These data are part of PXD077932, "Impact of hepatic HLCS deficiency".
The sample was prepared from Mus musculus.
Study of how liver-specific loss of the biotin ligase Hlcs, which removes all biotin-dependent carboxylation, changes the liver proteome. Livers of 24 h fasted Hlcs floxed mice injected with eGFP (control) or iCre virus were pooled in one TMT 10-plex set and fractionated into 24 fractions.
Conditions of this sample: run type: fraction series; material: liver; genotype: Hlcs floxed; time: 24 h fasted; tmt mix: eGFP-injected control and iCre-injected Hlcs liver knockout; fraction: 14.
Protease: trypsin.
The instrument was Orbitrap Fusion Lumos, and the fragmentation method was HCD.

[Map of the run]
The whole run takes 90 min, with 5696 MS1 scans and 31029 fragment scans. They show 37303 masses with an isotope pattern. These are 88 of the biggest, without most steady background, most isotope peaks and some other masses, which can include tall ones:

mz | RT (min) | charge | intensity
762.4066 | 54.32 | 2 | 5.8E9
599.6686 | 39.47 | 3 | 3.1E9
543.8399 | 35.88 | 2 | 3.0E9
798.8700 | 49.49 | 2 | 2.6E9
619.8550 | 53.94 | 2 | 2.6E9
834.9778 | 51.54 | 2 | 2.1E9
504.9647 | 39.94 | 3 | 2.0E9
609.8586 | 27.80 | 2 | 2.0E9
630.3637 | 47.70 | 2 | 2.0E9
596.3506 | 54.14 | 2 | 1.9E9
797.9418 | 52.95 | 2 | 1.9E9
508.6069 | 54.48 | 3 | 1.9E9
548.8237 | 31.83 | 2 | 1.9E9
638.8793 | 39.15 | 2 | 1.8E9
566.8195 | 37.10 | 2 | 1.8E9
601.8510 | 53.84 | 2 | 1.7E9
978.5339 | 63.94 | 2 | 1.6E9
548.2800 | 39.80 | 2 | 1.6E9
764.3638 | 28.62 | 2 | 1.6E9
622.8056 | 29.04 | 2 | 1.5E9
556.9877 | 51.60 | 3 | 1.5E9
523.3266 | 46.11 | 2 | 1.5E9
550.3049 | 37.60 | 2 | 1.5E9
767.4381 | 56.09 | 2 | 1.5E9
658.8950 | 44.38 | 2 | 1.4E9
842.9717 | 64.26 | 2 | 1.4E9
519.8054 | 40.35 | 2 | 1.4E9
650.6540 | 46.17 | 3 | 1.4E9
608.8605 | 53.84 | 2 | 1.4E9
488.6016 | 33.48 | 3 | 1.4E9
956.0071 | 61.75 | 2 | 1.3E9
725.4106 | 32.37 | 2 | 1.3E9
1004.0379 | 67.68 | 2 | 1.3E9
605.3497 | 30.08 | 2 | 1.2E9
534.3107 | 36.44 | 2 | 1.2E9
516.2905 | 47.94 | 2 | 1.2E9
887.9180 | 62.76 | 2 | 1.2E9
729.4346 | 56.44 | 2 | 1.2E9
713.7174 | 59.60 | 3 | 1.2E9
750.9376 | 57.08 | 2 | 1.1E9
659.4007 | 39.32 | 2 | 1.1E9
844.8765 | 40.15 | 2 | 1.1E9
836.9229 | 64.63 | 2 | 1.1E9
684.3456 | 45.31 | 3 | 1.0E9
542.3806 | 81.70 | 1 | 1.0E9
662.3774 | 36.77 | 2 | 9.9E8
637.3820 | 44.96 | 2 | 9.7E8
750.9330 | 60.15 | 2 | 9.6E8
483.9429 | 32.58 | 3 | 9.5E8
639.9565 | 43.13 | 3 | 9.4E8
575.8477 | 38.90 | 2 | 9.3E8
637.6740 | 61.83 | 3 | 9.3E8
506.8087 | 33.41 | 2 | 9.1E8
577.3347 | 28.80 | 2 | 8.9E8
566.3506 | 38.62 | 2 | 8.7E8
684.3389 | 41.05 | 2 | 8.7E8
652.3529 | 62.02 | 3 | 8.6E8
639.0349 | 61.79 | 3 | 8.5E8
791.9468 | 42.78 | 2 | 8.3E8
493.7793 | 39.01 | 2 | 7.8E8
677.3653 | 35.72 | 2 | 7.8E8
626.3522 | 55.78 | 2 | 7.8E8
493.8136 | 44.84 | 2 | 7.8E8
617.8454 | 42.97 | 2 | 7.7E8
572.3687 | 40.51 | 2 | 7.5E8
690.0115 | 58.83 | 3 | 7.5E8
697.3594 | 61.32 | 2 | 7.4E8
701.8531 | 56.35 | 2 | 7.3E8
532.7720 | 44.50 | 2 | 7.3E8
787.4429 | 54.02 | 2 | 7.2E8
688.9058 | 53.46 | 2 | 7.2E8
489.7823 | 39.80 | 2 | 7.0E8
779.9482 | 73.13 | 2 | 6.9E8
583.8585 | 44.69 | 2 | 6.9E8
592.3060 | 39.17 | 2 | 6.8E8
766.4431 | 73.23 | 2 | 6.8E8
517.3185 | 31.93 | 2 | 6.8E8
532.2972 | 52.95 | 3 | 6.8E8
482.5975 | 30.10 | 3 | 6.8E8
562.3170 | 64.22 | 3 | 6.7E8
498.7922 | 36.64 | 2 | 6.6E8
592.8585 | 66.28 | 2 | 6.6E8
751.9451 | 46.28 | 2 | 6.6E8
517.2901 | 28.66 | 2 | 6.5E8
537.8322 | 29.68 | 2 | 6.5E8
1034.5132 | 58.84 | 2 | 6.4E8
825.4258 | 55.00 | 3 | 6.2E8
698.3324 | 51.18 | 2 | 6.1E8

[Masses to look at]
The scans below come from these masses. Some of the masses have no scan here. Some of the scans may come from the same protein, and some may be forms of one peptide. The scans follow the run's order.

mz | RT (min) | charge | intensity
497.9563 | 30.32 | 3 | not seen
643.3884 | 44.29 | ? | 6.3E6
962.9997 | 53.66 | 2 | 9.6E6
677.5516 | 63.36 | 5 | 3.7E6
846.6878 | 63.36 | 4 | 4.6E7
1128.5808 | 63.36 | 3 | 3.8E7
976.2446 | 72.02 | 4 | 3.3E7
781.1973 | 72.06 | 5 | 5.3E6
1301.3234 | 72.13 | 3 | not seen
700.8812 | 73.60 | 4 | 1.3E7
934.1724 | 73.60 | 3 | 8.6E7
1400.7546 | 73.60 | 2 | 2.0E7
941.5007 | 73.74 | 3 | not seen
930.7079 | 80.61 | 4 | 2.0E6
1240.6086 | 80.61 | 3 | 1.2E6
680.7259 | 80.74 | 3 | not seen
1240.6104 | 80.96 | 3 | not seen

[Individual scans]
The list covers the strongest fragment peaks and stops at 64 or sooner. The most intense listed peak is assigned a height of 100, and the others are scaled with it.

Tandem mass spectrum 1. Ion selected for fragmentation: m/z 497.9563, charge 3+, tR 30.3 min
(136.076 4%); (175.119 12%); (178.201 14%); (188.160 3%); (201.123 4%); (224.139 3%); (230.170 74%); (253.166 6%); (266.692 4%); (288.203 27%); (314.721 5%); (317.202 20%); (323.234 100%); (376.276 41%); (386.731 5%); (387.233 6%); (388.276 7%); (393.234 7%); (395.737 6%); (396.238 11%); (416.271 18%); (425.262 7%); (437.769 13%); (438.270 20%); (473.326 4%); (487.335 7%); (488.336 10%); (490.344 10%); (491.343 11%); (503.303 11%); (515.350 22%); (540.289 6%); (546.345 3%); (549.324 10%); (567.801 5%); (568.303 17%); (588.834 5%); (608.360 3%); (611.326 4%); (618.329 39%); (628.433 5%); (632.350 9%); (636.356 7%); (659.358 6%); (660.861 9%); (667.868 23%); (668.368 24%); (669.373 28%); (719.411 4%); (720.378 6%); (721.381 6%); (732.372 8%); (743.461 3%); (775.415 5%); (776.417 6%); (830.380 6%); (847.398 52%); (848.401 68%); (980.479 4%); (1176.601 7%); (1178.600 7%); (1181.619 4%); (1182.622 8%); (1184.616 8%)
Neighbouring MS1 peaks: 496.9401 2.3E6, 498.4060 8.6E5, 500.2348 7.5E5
Peak annotations: y3++ (323.23), cleaved tag (230.17), b6 (847.40), y1 (376.28), b4 (618.33), y2-NH3 (515.35), b1 (317.20), b2 (416.27), y5++ (437.77), b3 (503.30), b5 (732.37), a2 (388.28), b6-NH3 (830.38), y3-NH3 (628.43), y3-NH3++ (314.72), y2++ (266.69), y4-NH3 (743.46)
Candidate: (tmt)-SVSDNDIRK(tmt) (almost certain)

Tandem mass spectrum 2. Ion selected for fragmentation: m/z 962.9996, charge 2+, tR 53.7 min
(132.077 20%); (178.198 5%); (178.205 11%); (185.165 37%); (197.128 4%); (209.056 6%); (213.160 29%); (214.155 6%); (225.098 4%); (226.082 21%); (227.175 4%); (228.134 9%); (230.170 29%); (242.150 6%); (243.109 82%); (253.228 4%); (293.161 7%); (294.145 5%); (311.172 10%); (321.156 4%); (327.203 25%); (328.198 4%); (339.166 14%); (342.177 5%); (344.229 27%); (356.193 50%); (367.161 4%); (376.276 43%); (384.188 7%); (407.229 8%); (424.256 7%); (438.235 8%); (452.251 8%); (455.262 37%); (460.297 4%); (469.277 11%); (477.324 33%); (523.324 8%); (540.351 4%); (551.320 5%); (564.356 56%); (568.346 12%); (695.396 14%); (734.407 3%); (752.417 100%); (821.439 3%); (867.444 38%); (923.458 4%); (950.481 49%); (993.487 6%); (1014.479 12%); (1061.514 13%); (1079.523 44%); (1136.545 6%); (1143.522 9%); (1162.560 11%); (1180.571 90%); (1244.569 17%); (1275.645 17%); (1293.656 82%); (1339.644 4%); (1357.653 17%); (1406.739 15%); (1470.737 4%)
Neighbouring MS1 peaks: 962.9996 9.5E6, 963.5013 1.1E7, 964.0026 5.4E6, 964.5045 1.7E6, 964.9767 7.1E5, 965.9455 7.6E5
Peak annotations: y5 (752.42), y9-CH4SO (1180.57), y10-CH4SO (1293.66), int(NQ) (243.11), y3 (564.36), int(INQ) (356.19), y7-CH4SO (950.48), y8-CH4SO (1079.52), y1 (376.28), y6 (867.44), a2 (185.17), b4 (455.26), y2 (477.32), b2 (213.16), cleaved tag (230.17), b3 (327.20), y9 (1244.57), y10 (1357.65), y11-CH4SO (1406.74), y4 (695.40), b5 (568.35), y7 (1014.48), int(INQI) (469.28), int(IN) (228.13), y8 (1143.52), b4-NH3 (438.24), int(QI-CO) (214.16), int(QI) (242.15), b5-NH3 (551.32), y2-NH3 (460.30), a5 (540.35), y10-H2O (1339.64), int(IL) (227.18), y11 (1470.74), y5-H2O (734.41)
Candidate: VINQILTEM(ox)DGMSTK(tmt) (almost certain)

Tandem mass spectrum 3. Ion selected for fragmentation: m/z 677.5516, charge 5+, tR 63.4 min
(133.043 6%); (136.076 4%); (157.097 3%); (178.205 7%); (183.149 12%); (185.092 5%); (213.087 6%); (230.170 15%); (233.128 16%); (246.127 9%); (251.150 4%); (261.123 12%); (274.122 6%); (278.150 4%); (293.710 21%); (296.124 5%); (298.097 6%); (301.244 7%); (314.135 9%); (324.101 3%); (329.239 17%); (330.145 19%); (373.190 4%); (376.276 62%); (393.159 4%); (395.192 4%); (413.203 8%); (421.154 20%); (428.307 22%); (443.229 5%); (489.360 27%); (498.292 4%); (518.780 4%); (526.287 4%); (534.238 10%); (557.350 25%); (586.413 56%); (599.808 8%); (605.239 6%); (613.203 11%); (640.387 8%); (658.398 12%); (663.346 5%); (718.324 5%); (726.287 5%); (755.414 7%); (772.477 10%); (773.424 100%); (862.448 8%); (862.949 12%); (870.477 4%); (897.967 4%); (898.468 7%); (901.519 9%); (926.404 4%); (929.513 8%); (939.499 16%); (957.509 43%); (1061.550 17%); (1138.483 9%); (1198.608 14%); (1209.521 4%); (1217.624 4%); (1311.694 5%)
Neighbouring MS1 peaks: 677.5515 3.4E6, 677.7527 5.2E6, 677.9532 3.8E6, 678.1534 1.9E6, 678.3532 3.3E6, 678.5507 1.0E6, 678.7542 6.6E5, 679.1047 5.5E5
Peak annotations: b5 (773.42), y1 (376.28), y3 (586.41), b7 (957.51), y2 (489.36), b3 (557.35), b2 (428.31), y3++ (293.71), int(PYC(cam)) (421.15), y7 (1061.55), b1 (329.24), b7-H2O (939.50), int(PY-CO) (233.13), cleaved tag (230.17), y8 (1198.61), b4 (658.40), int(PY) (261.12), y13++ isotope (862.95), y5 (772.48), int(PYC(cam)I) (534.24), int(TDP) (314.14), int(C(cam)I-CO) (246.13), y6 (901.52), int(PDTV) (413.20), y13++ (862.45), y8++ (599.81), a7 (929.51), b4-H2O (640.39), b5-H2O (755.41), y14++ isotope (898.47), a1 (301.24), int(C(cam)I) (274.12), int(DP) (213.09), int(PSPYC(cam)) (605.24), int(HC(cam)) (298.10), immonium C(cam) (133.04), int(PSPYC(cam)I) (718.32), int(PS) (185.09), int(TDP-H2O) (296.12), y9 (1311.69), int(PDTVIH) (663.35), b9 (1217.62), b6 (870.48), immonium Y (136.08), int(C(cam)IV) (373.19), int(IH) (251.15), int(PDTVI) (526.29), y14++ (897.97), int(PS-CO) (157.10), int(YC(cam)) (324.10)
Candidate: (tmt)-VVETDPSPYC(cam)IVAPDTVIHC(cam)EGEPIK(tmt) (almost certain)

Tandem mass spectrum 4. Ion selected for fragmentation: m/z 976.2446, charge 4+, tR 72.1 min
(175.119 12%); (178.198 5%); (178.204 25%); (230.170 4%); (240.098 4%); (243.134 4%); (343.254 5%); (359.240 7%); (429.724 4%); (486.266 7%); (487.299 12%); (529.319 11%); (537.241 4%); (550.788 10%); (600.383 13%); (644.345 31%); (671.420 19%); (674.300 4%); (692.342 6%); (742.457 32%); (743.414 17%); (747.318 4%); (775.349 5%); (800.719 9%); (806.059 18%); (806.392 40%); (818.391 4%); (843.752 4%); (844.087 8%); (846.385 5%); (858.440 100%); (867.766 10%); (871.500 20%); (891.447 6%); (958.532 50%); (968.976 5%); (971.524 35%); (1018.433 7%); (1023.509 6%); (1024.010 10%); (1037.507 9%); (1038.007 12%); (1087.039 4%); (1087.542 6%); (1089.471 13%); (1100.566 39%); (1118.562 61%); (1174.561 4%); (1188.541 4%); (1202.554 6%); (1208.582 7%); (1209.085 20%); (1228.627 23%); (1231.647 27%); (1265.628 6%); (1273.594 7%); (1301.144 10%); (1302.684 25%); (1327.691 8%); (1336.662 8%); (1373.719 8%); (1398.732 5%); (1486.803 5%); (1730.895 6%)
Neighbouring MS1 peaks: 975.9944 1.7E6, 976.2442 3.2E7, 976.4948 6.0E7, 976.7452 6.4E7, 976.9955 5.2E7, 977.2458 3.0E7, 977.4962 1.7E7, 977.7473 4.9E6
Peak annotations: b6 (858.44), y10 (1118.56), y9 (958.53), b21+++ isotope (806.39), b8 (1100.57), b7 (971.52), y7 (742.46), b4 (644.35), y11 (1231.65), y12 (1302.68), b9 (1228.63), b21++ isotope (1209.09), y8 (871.50), y6 (671.42), b21+++ (806.06), b5 (743.41), y5 (600.38), b17++ isotope (1038.01), y1 (175.12), y4 (487.30), b3 (529.32), b17++ (1037.51), y13 (1373.72), b10 (1327.69), b22+++ isotope (844.09), b21++ (1208.58), y3 (359.24), b18++ isotope (1087.54), b16++ (968.98), b11 (1398.73), b1 (343.25), y14 (1486.80), b22+++ (843.75), b18++ (1087.04), cleaved tag (230.17), int(LE) (243.13)
Candidate: (tmt)-LADDVDLEQVANETHGHVGADLAALC(cam)SEAALQAIR (almost certain)

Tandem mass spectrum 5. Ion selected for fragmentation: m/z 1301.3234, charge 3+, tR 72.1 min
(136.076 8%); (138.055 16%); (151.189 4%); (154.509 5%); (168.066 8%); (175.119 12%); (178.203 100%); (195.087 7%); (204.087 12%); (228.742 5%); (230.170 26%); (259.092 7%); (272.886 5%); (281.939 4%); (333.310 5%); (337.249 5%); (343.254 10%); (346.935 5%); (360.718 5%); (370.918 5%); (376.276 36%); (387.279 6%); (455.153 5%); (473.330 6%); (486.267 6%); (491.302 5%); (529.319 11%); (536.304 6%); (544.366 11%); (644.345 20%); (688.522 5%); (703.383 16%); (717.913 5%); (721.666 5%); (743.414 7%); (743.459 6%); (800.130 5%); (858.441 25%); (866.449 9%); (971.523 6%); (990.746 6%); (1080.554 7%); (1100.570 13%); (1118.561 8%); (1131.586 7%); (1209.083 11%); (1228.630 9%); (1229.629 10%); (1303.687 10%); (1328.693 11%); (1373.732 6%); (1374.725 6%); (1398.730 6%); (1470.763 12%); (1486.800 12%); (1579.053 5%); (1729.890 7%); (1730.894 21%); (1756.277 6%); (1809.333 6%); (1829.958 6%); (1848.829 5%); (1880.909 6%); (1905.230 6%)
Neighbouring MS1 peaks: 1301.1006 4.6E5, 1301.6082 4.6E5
The same neutral mass as scan 4, in a different charge state and at about the same time. Recurring here: that scan's b7, b8, b9, b11, y1, y10, y13 and y14.
Peak annotations: cleaved tag (230.17), b6 (858.44), b4 (644.35), b8 (1100.57), y1 (175.12), y14 (1486.80), b3 (529.32), b1 (343.25), b9 isotope (1229.63), b9 (1228.63), y10 (1118.56), b5 (743.41), y21++ (1080.55), y17 (1729.89), y13 isotope (1374.73), b11 (1398.73), b7 (971.52), y13 (1373.73)
Candidate: (tmt)-LADDVDLEQVANETHGHVGADLAALC(cam)SEAALQAIR (highly likely)

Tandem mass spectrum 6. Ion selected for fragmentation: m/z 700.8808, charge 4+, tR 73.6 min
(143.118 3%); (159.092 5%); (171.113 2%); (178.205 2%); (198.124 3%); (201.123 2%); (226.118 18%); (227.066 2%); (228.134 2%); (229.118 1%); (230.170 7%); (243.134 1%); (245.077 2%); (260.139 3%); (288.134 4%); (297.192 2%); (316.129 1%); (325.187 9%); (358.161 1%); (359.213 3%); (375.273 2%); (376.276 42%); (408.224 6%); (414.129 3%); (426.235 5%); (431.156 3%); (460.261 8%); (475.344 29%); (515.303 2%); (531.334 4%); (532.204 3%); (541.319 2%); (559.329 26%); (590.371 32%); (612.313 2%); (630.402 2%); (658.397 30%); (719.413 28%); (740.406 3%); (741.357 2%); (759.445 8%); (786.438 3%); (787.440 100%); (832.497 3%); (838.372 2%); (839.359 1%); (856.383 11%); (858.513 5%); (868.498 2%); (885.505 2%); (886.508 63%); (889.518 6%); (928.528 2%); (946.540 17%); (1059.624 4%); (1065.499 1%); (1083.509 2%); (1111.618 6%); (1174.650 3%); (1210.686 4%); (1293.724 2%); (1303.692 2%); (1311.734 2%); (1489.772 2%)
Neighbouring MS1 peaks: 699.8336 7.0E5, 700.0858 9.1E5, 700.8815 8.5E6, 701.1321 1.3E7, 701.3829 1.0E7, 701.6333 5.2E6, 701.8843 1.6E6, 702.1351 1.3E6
Peak annotations: b5 (787.44), b6 (886.51), y1 (376.28), y3 (590.37), b4 (658.40), y2 (475.34), y4 (719.41), b3 (559.33), int(PQ) (226.12), y7 (946.54), int(VPQ) (325.19), a5 (759.45), b2 (460.26), cleaved tag (230.17), b8 (1111.62), y6 (889.52), a6 (858.51), immonium W (159.09), int(PQVT) (426.24), int(TW) (288.13), a3 (531.33), y8 (1059.62), b9 (1210.69), int(TWED) (532.20), b1 (359.21), int(WED) (431.16), y5 (832.50), int(IG-CO) (143.12), y9 (1174.65), int(TW-CO) (260.14), int(PQ-CO) (198.12), int(QV) (228.13), y10 (1303.69), int(ED) (245.08), b10-H2O (1293.72), int(PQVTWE) (741.36), int(TV) (201.12), b10 (1311.73), a4 (630.40), int(PQVTW) (612.31), y11 (1489.77), int(IG) (171.11), y7-H2O (928.53), int(ED-H2O) (227.07), b3-H2O (541.32), b6-H2O (868.50), int(EDI) (358.16), int(WE) (316.13), int(LE) (243.13), int(VE) (229.12)
Candidate: (tmt)-ETVVEVPQVTWEDIGGLEDVK(tmt) (almost certain)

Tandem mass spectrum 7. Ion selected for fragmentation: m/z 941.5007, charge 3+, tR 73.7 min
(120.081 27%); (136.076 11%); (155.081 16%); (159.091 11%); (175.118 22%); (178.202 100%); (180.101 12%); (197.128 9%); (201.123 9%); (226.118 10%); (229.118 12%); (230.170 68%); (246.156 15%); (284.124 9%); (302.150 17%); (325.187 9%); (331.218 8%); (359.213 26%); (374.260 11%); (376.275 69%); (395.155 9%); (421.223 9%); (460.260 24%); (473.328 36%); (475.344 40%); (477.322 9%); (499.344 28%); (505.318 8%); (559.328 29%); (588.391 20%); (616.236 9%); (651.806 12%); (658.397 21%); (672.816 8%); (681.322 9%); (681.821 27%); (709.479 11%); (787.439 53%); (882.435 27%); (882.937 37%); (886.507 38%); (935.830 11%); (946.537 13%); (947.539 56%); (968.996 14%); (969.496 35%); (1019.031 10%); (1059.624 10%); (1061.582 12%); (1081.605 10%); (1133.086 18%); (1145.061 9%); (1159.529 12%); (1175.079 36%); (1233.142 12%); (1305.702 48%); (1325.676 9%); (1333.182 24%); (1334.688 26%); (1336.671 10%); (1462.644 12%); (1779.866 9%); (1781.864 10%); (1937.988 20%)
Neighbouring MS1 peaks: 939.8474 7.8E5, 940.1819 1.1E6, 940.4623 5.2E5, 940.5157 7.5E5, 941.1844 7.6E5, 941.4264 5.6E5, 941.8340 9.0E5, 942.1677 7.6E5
Against scan 6, this peptide measures about 21.99 Da heavier. Shared peaks include scan 6's b3, b4, b5, b6, y1, y2, y7 and y8. Shifted by that mass: that scan's y10 to 1325.68.
Peak annotations: y1 (376.28), cleaved tag (230.17), b5 (787.44), y2 (475.34), b6 (886.51), b3 (559.33), b1 (359.21), b2 (460.26), b4 (658.40), y15++ (969.00), y7 (946.54), precursor-NH3+++ (935.83), immonium W (159.09), y8 (1059.62), y10 (1325.68), int(VPQ) (325.19), a1 (331.22)
Candidate: (tmt)-ETVVEVPQVTWEDIGGLEDVK(tmt) plus a sodium ion in place of a proton (+21.982 Da), site not determined (highly likely)

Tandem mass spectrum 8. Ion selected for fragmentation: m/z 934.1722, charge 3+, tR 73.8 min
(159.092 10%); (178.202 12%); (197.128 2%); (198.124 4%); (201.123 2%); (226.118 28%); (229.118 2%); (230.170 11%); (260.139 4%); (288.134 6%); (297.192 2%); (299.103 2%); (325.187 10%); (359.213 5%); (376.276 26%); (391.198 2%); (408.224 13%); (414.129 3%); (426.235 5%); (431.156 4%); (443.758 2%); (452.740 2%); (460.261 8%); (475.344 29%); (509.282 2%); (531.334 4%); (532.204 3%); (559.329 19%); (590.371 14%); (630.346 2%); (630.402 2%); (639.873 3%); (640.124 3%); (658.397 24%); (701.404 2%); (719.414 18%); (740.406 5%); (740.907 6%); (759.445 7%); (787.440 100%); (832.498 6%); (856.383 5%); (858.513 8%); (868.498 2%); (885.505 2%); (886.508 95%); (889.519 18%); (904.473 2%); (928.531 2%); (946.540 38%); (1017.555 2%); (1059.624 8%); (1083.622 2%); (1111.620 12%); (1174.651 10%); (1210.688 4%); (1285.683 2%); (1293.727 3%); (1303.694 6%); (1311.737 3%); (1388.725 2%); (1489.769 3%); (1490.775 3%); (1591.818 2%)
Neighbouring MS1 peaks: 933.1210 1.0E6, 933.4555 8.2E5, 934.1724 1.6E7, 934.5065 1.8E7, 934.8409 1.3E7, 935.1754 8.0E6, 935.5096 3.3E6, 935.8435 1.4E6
The same neutral mass as scan 6, in a different charge state and at about the same time. Shared peaks include scan 6's y4, y5, y6, y7, y8, y9, y10 and y11.
Peak annotations: b5 (787.44), b6 (886.51), y7 (946.54), y2 (475.34), int(PQ) (226.12), y1 (376.28), b4 (658.40), b3 (559.33), y6 (889.52), y4 (719.41), y3 (590.37), b8 (1111.62), cleaved tag (230.17), immonium W (159.09), int(VPQ) (325.19), y9 (1174.65), y8 (1059.62), b2 (460.26), a6 (858.51), a5 (759.45), y5 (832.50), int(TW) (288.13), y10 (1303.69), b1 (359.21), int(PQVT) (426.24), b9 (1210.69), int(TW-CO) (260.14), int(WED) (431.16), a3 (531.33), int(PQ-CO) (198.12), b10-H2O (1293.73), y11 isotope (1490.78), int(TWED) (532.20), b10 (1311.74), y11 (1489.77), y10-H2O (1285.68), int(TV) (201.12), b6-H2O (868.50), a4 (630.40), y4-H2O (701.40), y7-H2O (928.53), a8 (1083.62), int(VP) (197.13), int(VE) (229.12)
Candidate: (tmt)-ETVVEVPQVTWEDIGGLEDVK(tmt) (almost certain)

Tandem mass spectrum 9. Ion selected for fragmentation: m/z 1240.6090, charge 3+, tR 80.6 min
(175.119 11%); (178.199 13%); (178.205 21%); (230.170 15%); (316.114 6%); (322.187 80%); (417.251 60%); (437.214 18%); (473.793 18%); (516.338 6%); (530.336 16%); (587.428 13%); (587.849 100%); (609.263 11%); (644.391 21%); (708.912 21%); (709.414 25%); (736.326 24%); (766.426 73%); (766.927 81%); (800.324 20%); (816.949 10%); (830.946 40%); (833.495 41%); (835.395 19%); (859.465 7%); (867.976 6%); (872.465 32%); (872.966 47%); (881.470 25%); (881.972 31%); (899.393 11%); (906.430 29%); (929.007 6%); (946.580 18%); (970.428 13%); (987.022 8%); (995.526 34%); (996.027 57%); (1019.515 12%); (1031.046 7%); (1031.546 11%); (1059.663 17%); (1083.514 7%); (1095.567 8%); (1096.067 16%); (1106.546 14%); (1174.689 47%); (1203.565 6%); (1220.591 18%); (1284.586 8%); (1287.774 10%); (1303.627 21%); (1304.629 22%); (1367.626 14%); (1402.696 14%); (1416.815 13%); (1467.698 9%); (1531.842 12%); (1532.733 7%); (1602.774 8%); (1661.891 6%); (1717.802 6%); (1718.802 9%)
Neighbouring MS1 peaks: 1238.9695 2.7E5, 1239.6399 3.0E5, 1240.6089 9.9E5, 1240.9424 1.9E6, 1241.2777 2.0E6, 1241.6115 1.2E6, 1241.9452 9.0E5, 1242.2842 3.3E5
Peak annotations: b6++ (587.85), b9++ isotope (766.93), y2 (322.19), b9++ (766.43), b3++ (417.25), b13++ isotope (996.03), b6 (1174.69), b11-H2O++ isotope (872.97), b3 (833.50), b10++ (830.95), b13++ (995.53), b11-H2O++ (872.47), b11++ isotope (881.97), y8-CH4SO (906.43), b8++ isotope (709.41), b11++ (881.47), y6-CH4SO (736.33), b7++ (644.39), b8++ (708.91), y6 (800.32), y7-CH4SO (835.40), y3 (437.21), y11-CH4SO (1220.59), b4 (946.58), b4++ (473.79), b5 (1059.66), b5++ (530.34), b15++ isotope (1096.07), cleaved tag (230.17), b21-NH3++ (1402.70), y10-CH4SO (1106.55), y12-CH4SO (1367.63), y8 (970.43), b1 (587.43), b8 (1416.82), b9 (1531.84), y9-CH4SO (1019.52), b14++ isotope (1031.55), y1 (175.12), y7 (899.39), b7 (1287.77), y11 (1284.59), b15++ (1095.57), y9 (1083.51), b14++ (1031.05), int(DAE) (316.11), b12-H2O++ (929.01)
Candidate: (tmt)-K(tmt)MDLIDLEDETIDAEVM(ox)NSLAVTM(ox)DDFR (almost certain)

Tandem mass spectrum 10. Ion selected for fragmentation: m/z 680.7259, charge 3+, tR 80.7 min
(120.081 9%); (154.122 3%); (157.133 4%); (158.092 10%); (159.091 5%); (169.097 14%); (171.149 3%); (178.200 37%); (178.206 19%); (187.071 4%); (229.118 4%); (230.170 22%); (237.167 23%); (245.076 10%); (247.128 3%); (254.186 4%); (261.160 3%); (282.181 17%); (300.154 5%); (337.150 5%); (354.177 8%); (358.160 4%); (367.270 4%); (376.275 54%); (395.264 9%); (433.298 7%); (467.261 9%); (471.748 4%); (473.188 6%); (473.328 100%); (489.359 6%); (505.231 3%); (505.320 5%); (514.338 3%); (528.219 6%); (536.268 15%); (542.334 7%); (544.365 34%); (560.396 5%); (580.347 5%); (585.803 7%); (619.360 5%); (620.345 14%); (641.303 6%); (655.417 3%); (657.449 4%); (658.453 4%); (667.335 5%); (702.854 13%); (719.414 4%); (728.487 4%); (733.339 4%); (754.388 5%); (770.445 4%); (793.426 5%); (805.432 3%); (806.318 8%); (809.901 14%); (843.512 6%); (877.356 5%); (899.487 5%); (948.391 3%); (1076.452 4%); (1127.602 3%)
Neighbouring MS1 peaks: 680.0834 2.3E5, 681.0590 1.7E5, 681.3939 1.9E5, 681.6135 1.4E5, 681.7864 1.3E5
Peak annotations: y2 (473.33), y1 (376.28), y3 (544.37), y2++ (237.17), cleaved tag (230.17), int(PAI) (282.18), int(AP) (169.10), int(DE) (245.08), a2 (158.09), int(PAII) (395.26), b5 (467.26), immonium F (120.08), b4 (354.18), int(PAIIF) (542.33), y6 (843.51), int(DELD) (473.19), b4-NH3 (337.15), int(LDA) (300.15), b6 (580.35), int(ID) (229.12), y4 (657.45), int(IDE) (358.16), int(DA) (187.07), y5 (728.49), int(IF) (261.16), int(PAIIFI) (655.42), int(FIDE) (505.23)
Candidate: NAPAIIFIDELDAIAPK(tmt) (almost certain)

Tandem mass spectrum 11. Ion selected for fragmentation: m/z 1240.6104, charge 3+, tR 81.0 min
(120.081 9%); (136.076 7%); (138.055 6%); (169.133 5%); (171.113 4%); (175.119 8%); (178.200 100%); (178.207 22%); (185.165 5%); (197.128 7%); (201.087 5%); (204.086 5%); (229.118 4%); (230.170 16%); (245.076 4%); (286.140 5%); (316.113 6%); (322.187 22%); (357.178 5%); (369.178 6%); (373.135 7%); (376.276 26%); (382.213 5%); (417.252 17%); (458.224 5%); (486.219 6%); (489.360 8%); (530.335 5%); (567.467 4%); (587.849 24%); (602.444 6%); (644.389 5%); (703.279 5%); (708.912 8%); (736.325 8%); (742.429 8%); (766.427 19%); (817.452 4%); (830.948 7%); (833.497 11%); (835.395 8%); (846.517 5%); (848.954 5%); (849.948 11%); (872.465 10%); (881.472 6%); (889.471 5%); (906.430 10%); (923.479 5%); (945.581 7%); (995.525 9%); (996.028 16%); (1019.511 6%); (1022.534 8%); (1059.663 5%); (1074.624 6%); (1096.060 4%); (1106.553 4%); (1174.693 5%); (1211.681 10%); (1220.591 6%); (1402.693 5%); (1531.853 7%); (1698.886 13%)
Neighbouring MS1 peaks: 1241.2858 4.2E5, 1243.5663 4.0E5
The same precursor as scan 9 and at about the same time. Shared peaks include that scan's b8++, b9, b9++, b10++, b11++, b13++, y1 and y2.
Peak annotations: b6++ (587.85), y2 (322.19), b9++ (766.43), b3++ (417.25), b13++ isotope (996.03), cleaved tag (230.17), b3 (833.50), y8-CH4SO (906.43), b11-H2O++ (872.47), b13++ (995.53), immonium F (120.08), b14-NH3++ (1022.53), y1 (175.12), y6-CH4SO (736.33), y7-CH4SO (835.40), b8++ (708.91), b9 (1531.85), b10++ (830.95), y11-CH4SO (1220.59), b11++ (881.47), y9-CH4SO (1019.51), int(DAE) (316.11), b21-NH3++ (1402.69), b5++ (530.34), b6 (1174.69), b7++ (644.39), b5 (1059.66), y10-CH4SO (1106.55)
Candidate: (tmt)-K(tmt)MDLIDLEDETIDAEVM(ox)NSLAVTM(ox)DDFR (highly likely)

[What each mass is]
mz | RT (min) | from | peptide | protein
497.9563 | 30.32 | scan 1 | (tmt)-SVSDNDIRK(tmt) | Vcp
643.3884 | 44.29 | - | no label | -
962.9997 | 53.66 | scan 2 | VINQILTEM(ox)DGMSTK(tmt) | Vcp
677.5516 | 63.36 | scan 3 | (tmt)-VVETDPSPYC(cam)IVAPDTVIHC(cam)EGEPIK(tmt) | Vcp
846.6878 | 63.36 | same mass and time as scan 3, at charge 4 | (tmt)-VVETDPSPYC(cam)IVAPDTVIHC(cam)EGEPIK(tmt) | Vcp
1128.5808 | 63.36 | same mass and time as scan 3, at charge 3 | (tmt)-VVETDPSPYC(cam)IVAPDTVIHC(cam)EGEPIK(tmt) | Vcp
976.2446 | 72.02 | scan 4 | (tmt)-LADDVDLEQVANETHGHVGADLAALC(cam)SEAALQAIR | Vcp
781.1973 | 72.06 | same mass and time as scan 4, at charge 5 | (tmt)-LADDVDLEQVANETHGHVGADLAALC(cam)SEAALQAIR | Vcp
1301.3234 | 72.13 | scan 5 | (tmt)-LADDVDLEQVANETHGHVGADLAALC(cam)SEAALQAIR | Vcp
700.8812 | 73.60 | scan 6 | (tmt)-ETVVEVPQVTWEDIGGLEDVK(tmt) | Vcp
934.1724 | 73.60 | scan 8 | (tmt)-ETVVEVPQVTWEDIGGLEDVK(tmt) | Vcp
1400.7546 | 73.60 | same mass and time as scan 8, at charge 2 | (tmt)-ETVVEVPQVTWEDIGGLEDVK(tmt) | Vcp
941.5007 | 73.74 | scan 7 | (tmt)-ETVVEVPQVTWEDIGGLEDVK(tmt) with a sodium ion in place of a proton (+21.982 Da); the site is not settled | Vcp
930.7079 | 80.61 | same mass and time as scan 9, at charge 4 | (tmt)-K(tmt)MDLIDLEDETIDAEVM(ox)NSLAVTM(ox)DDFR | Vcp
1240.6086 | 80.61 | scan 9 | (tmt)-K(tmt)MDLIDLEDETIDAEVM(ox)NSLAVTM(ox)DDFR | Vcp
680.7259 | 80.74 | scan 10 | NAPAIIFIDELDAIAPK(tmt) | Vcp
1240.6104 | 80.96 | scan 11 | (tmt)-K(tmt)MDLIDLEDETIDAEVM(ox)NSLAVTM(ox)DDFR | Vcp

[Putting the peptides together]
- Scans 1, 2, 3, 4, 5, 6, 7, 8, 9, 10 and 11: 7 peptides of Transitional endoplasmic reticulum ATPase (Vcp, Q01853). These scans cover residues 165-190, 296-312, 390-424, 426-453, 466-486, 600-614 and 746-754 of its 806 residues.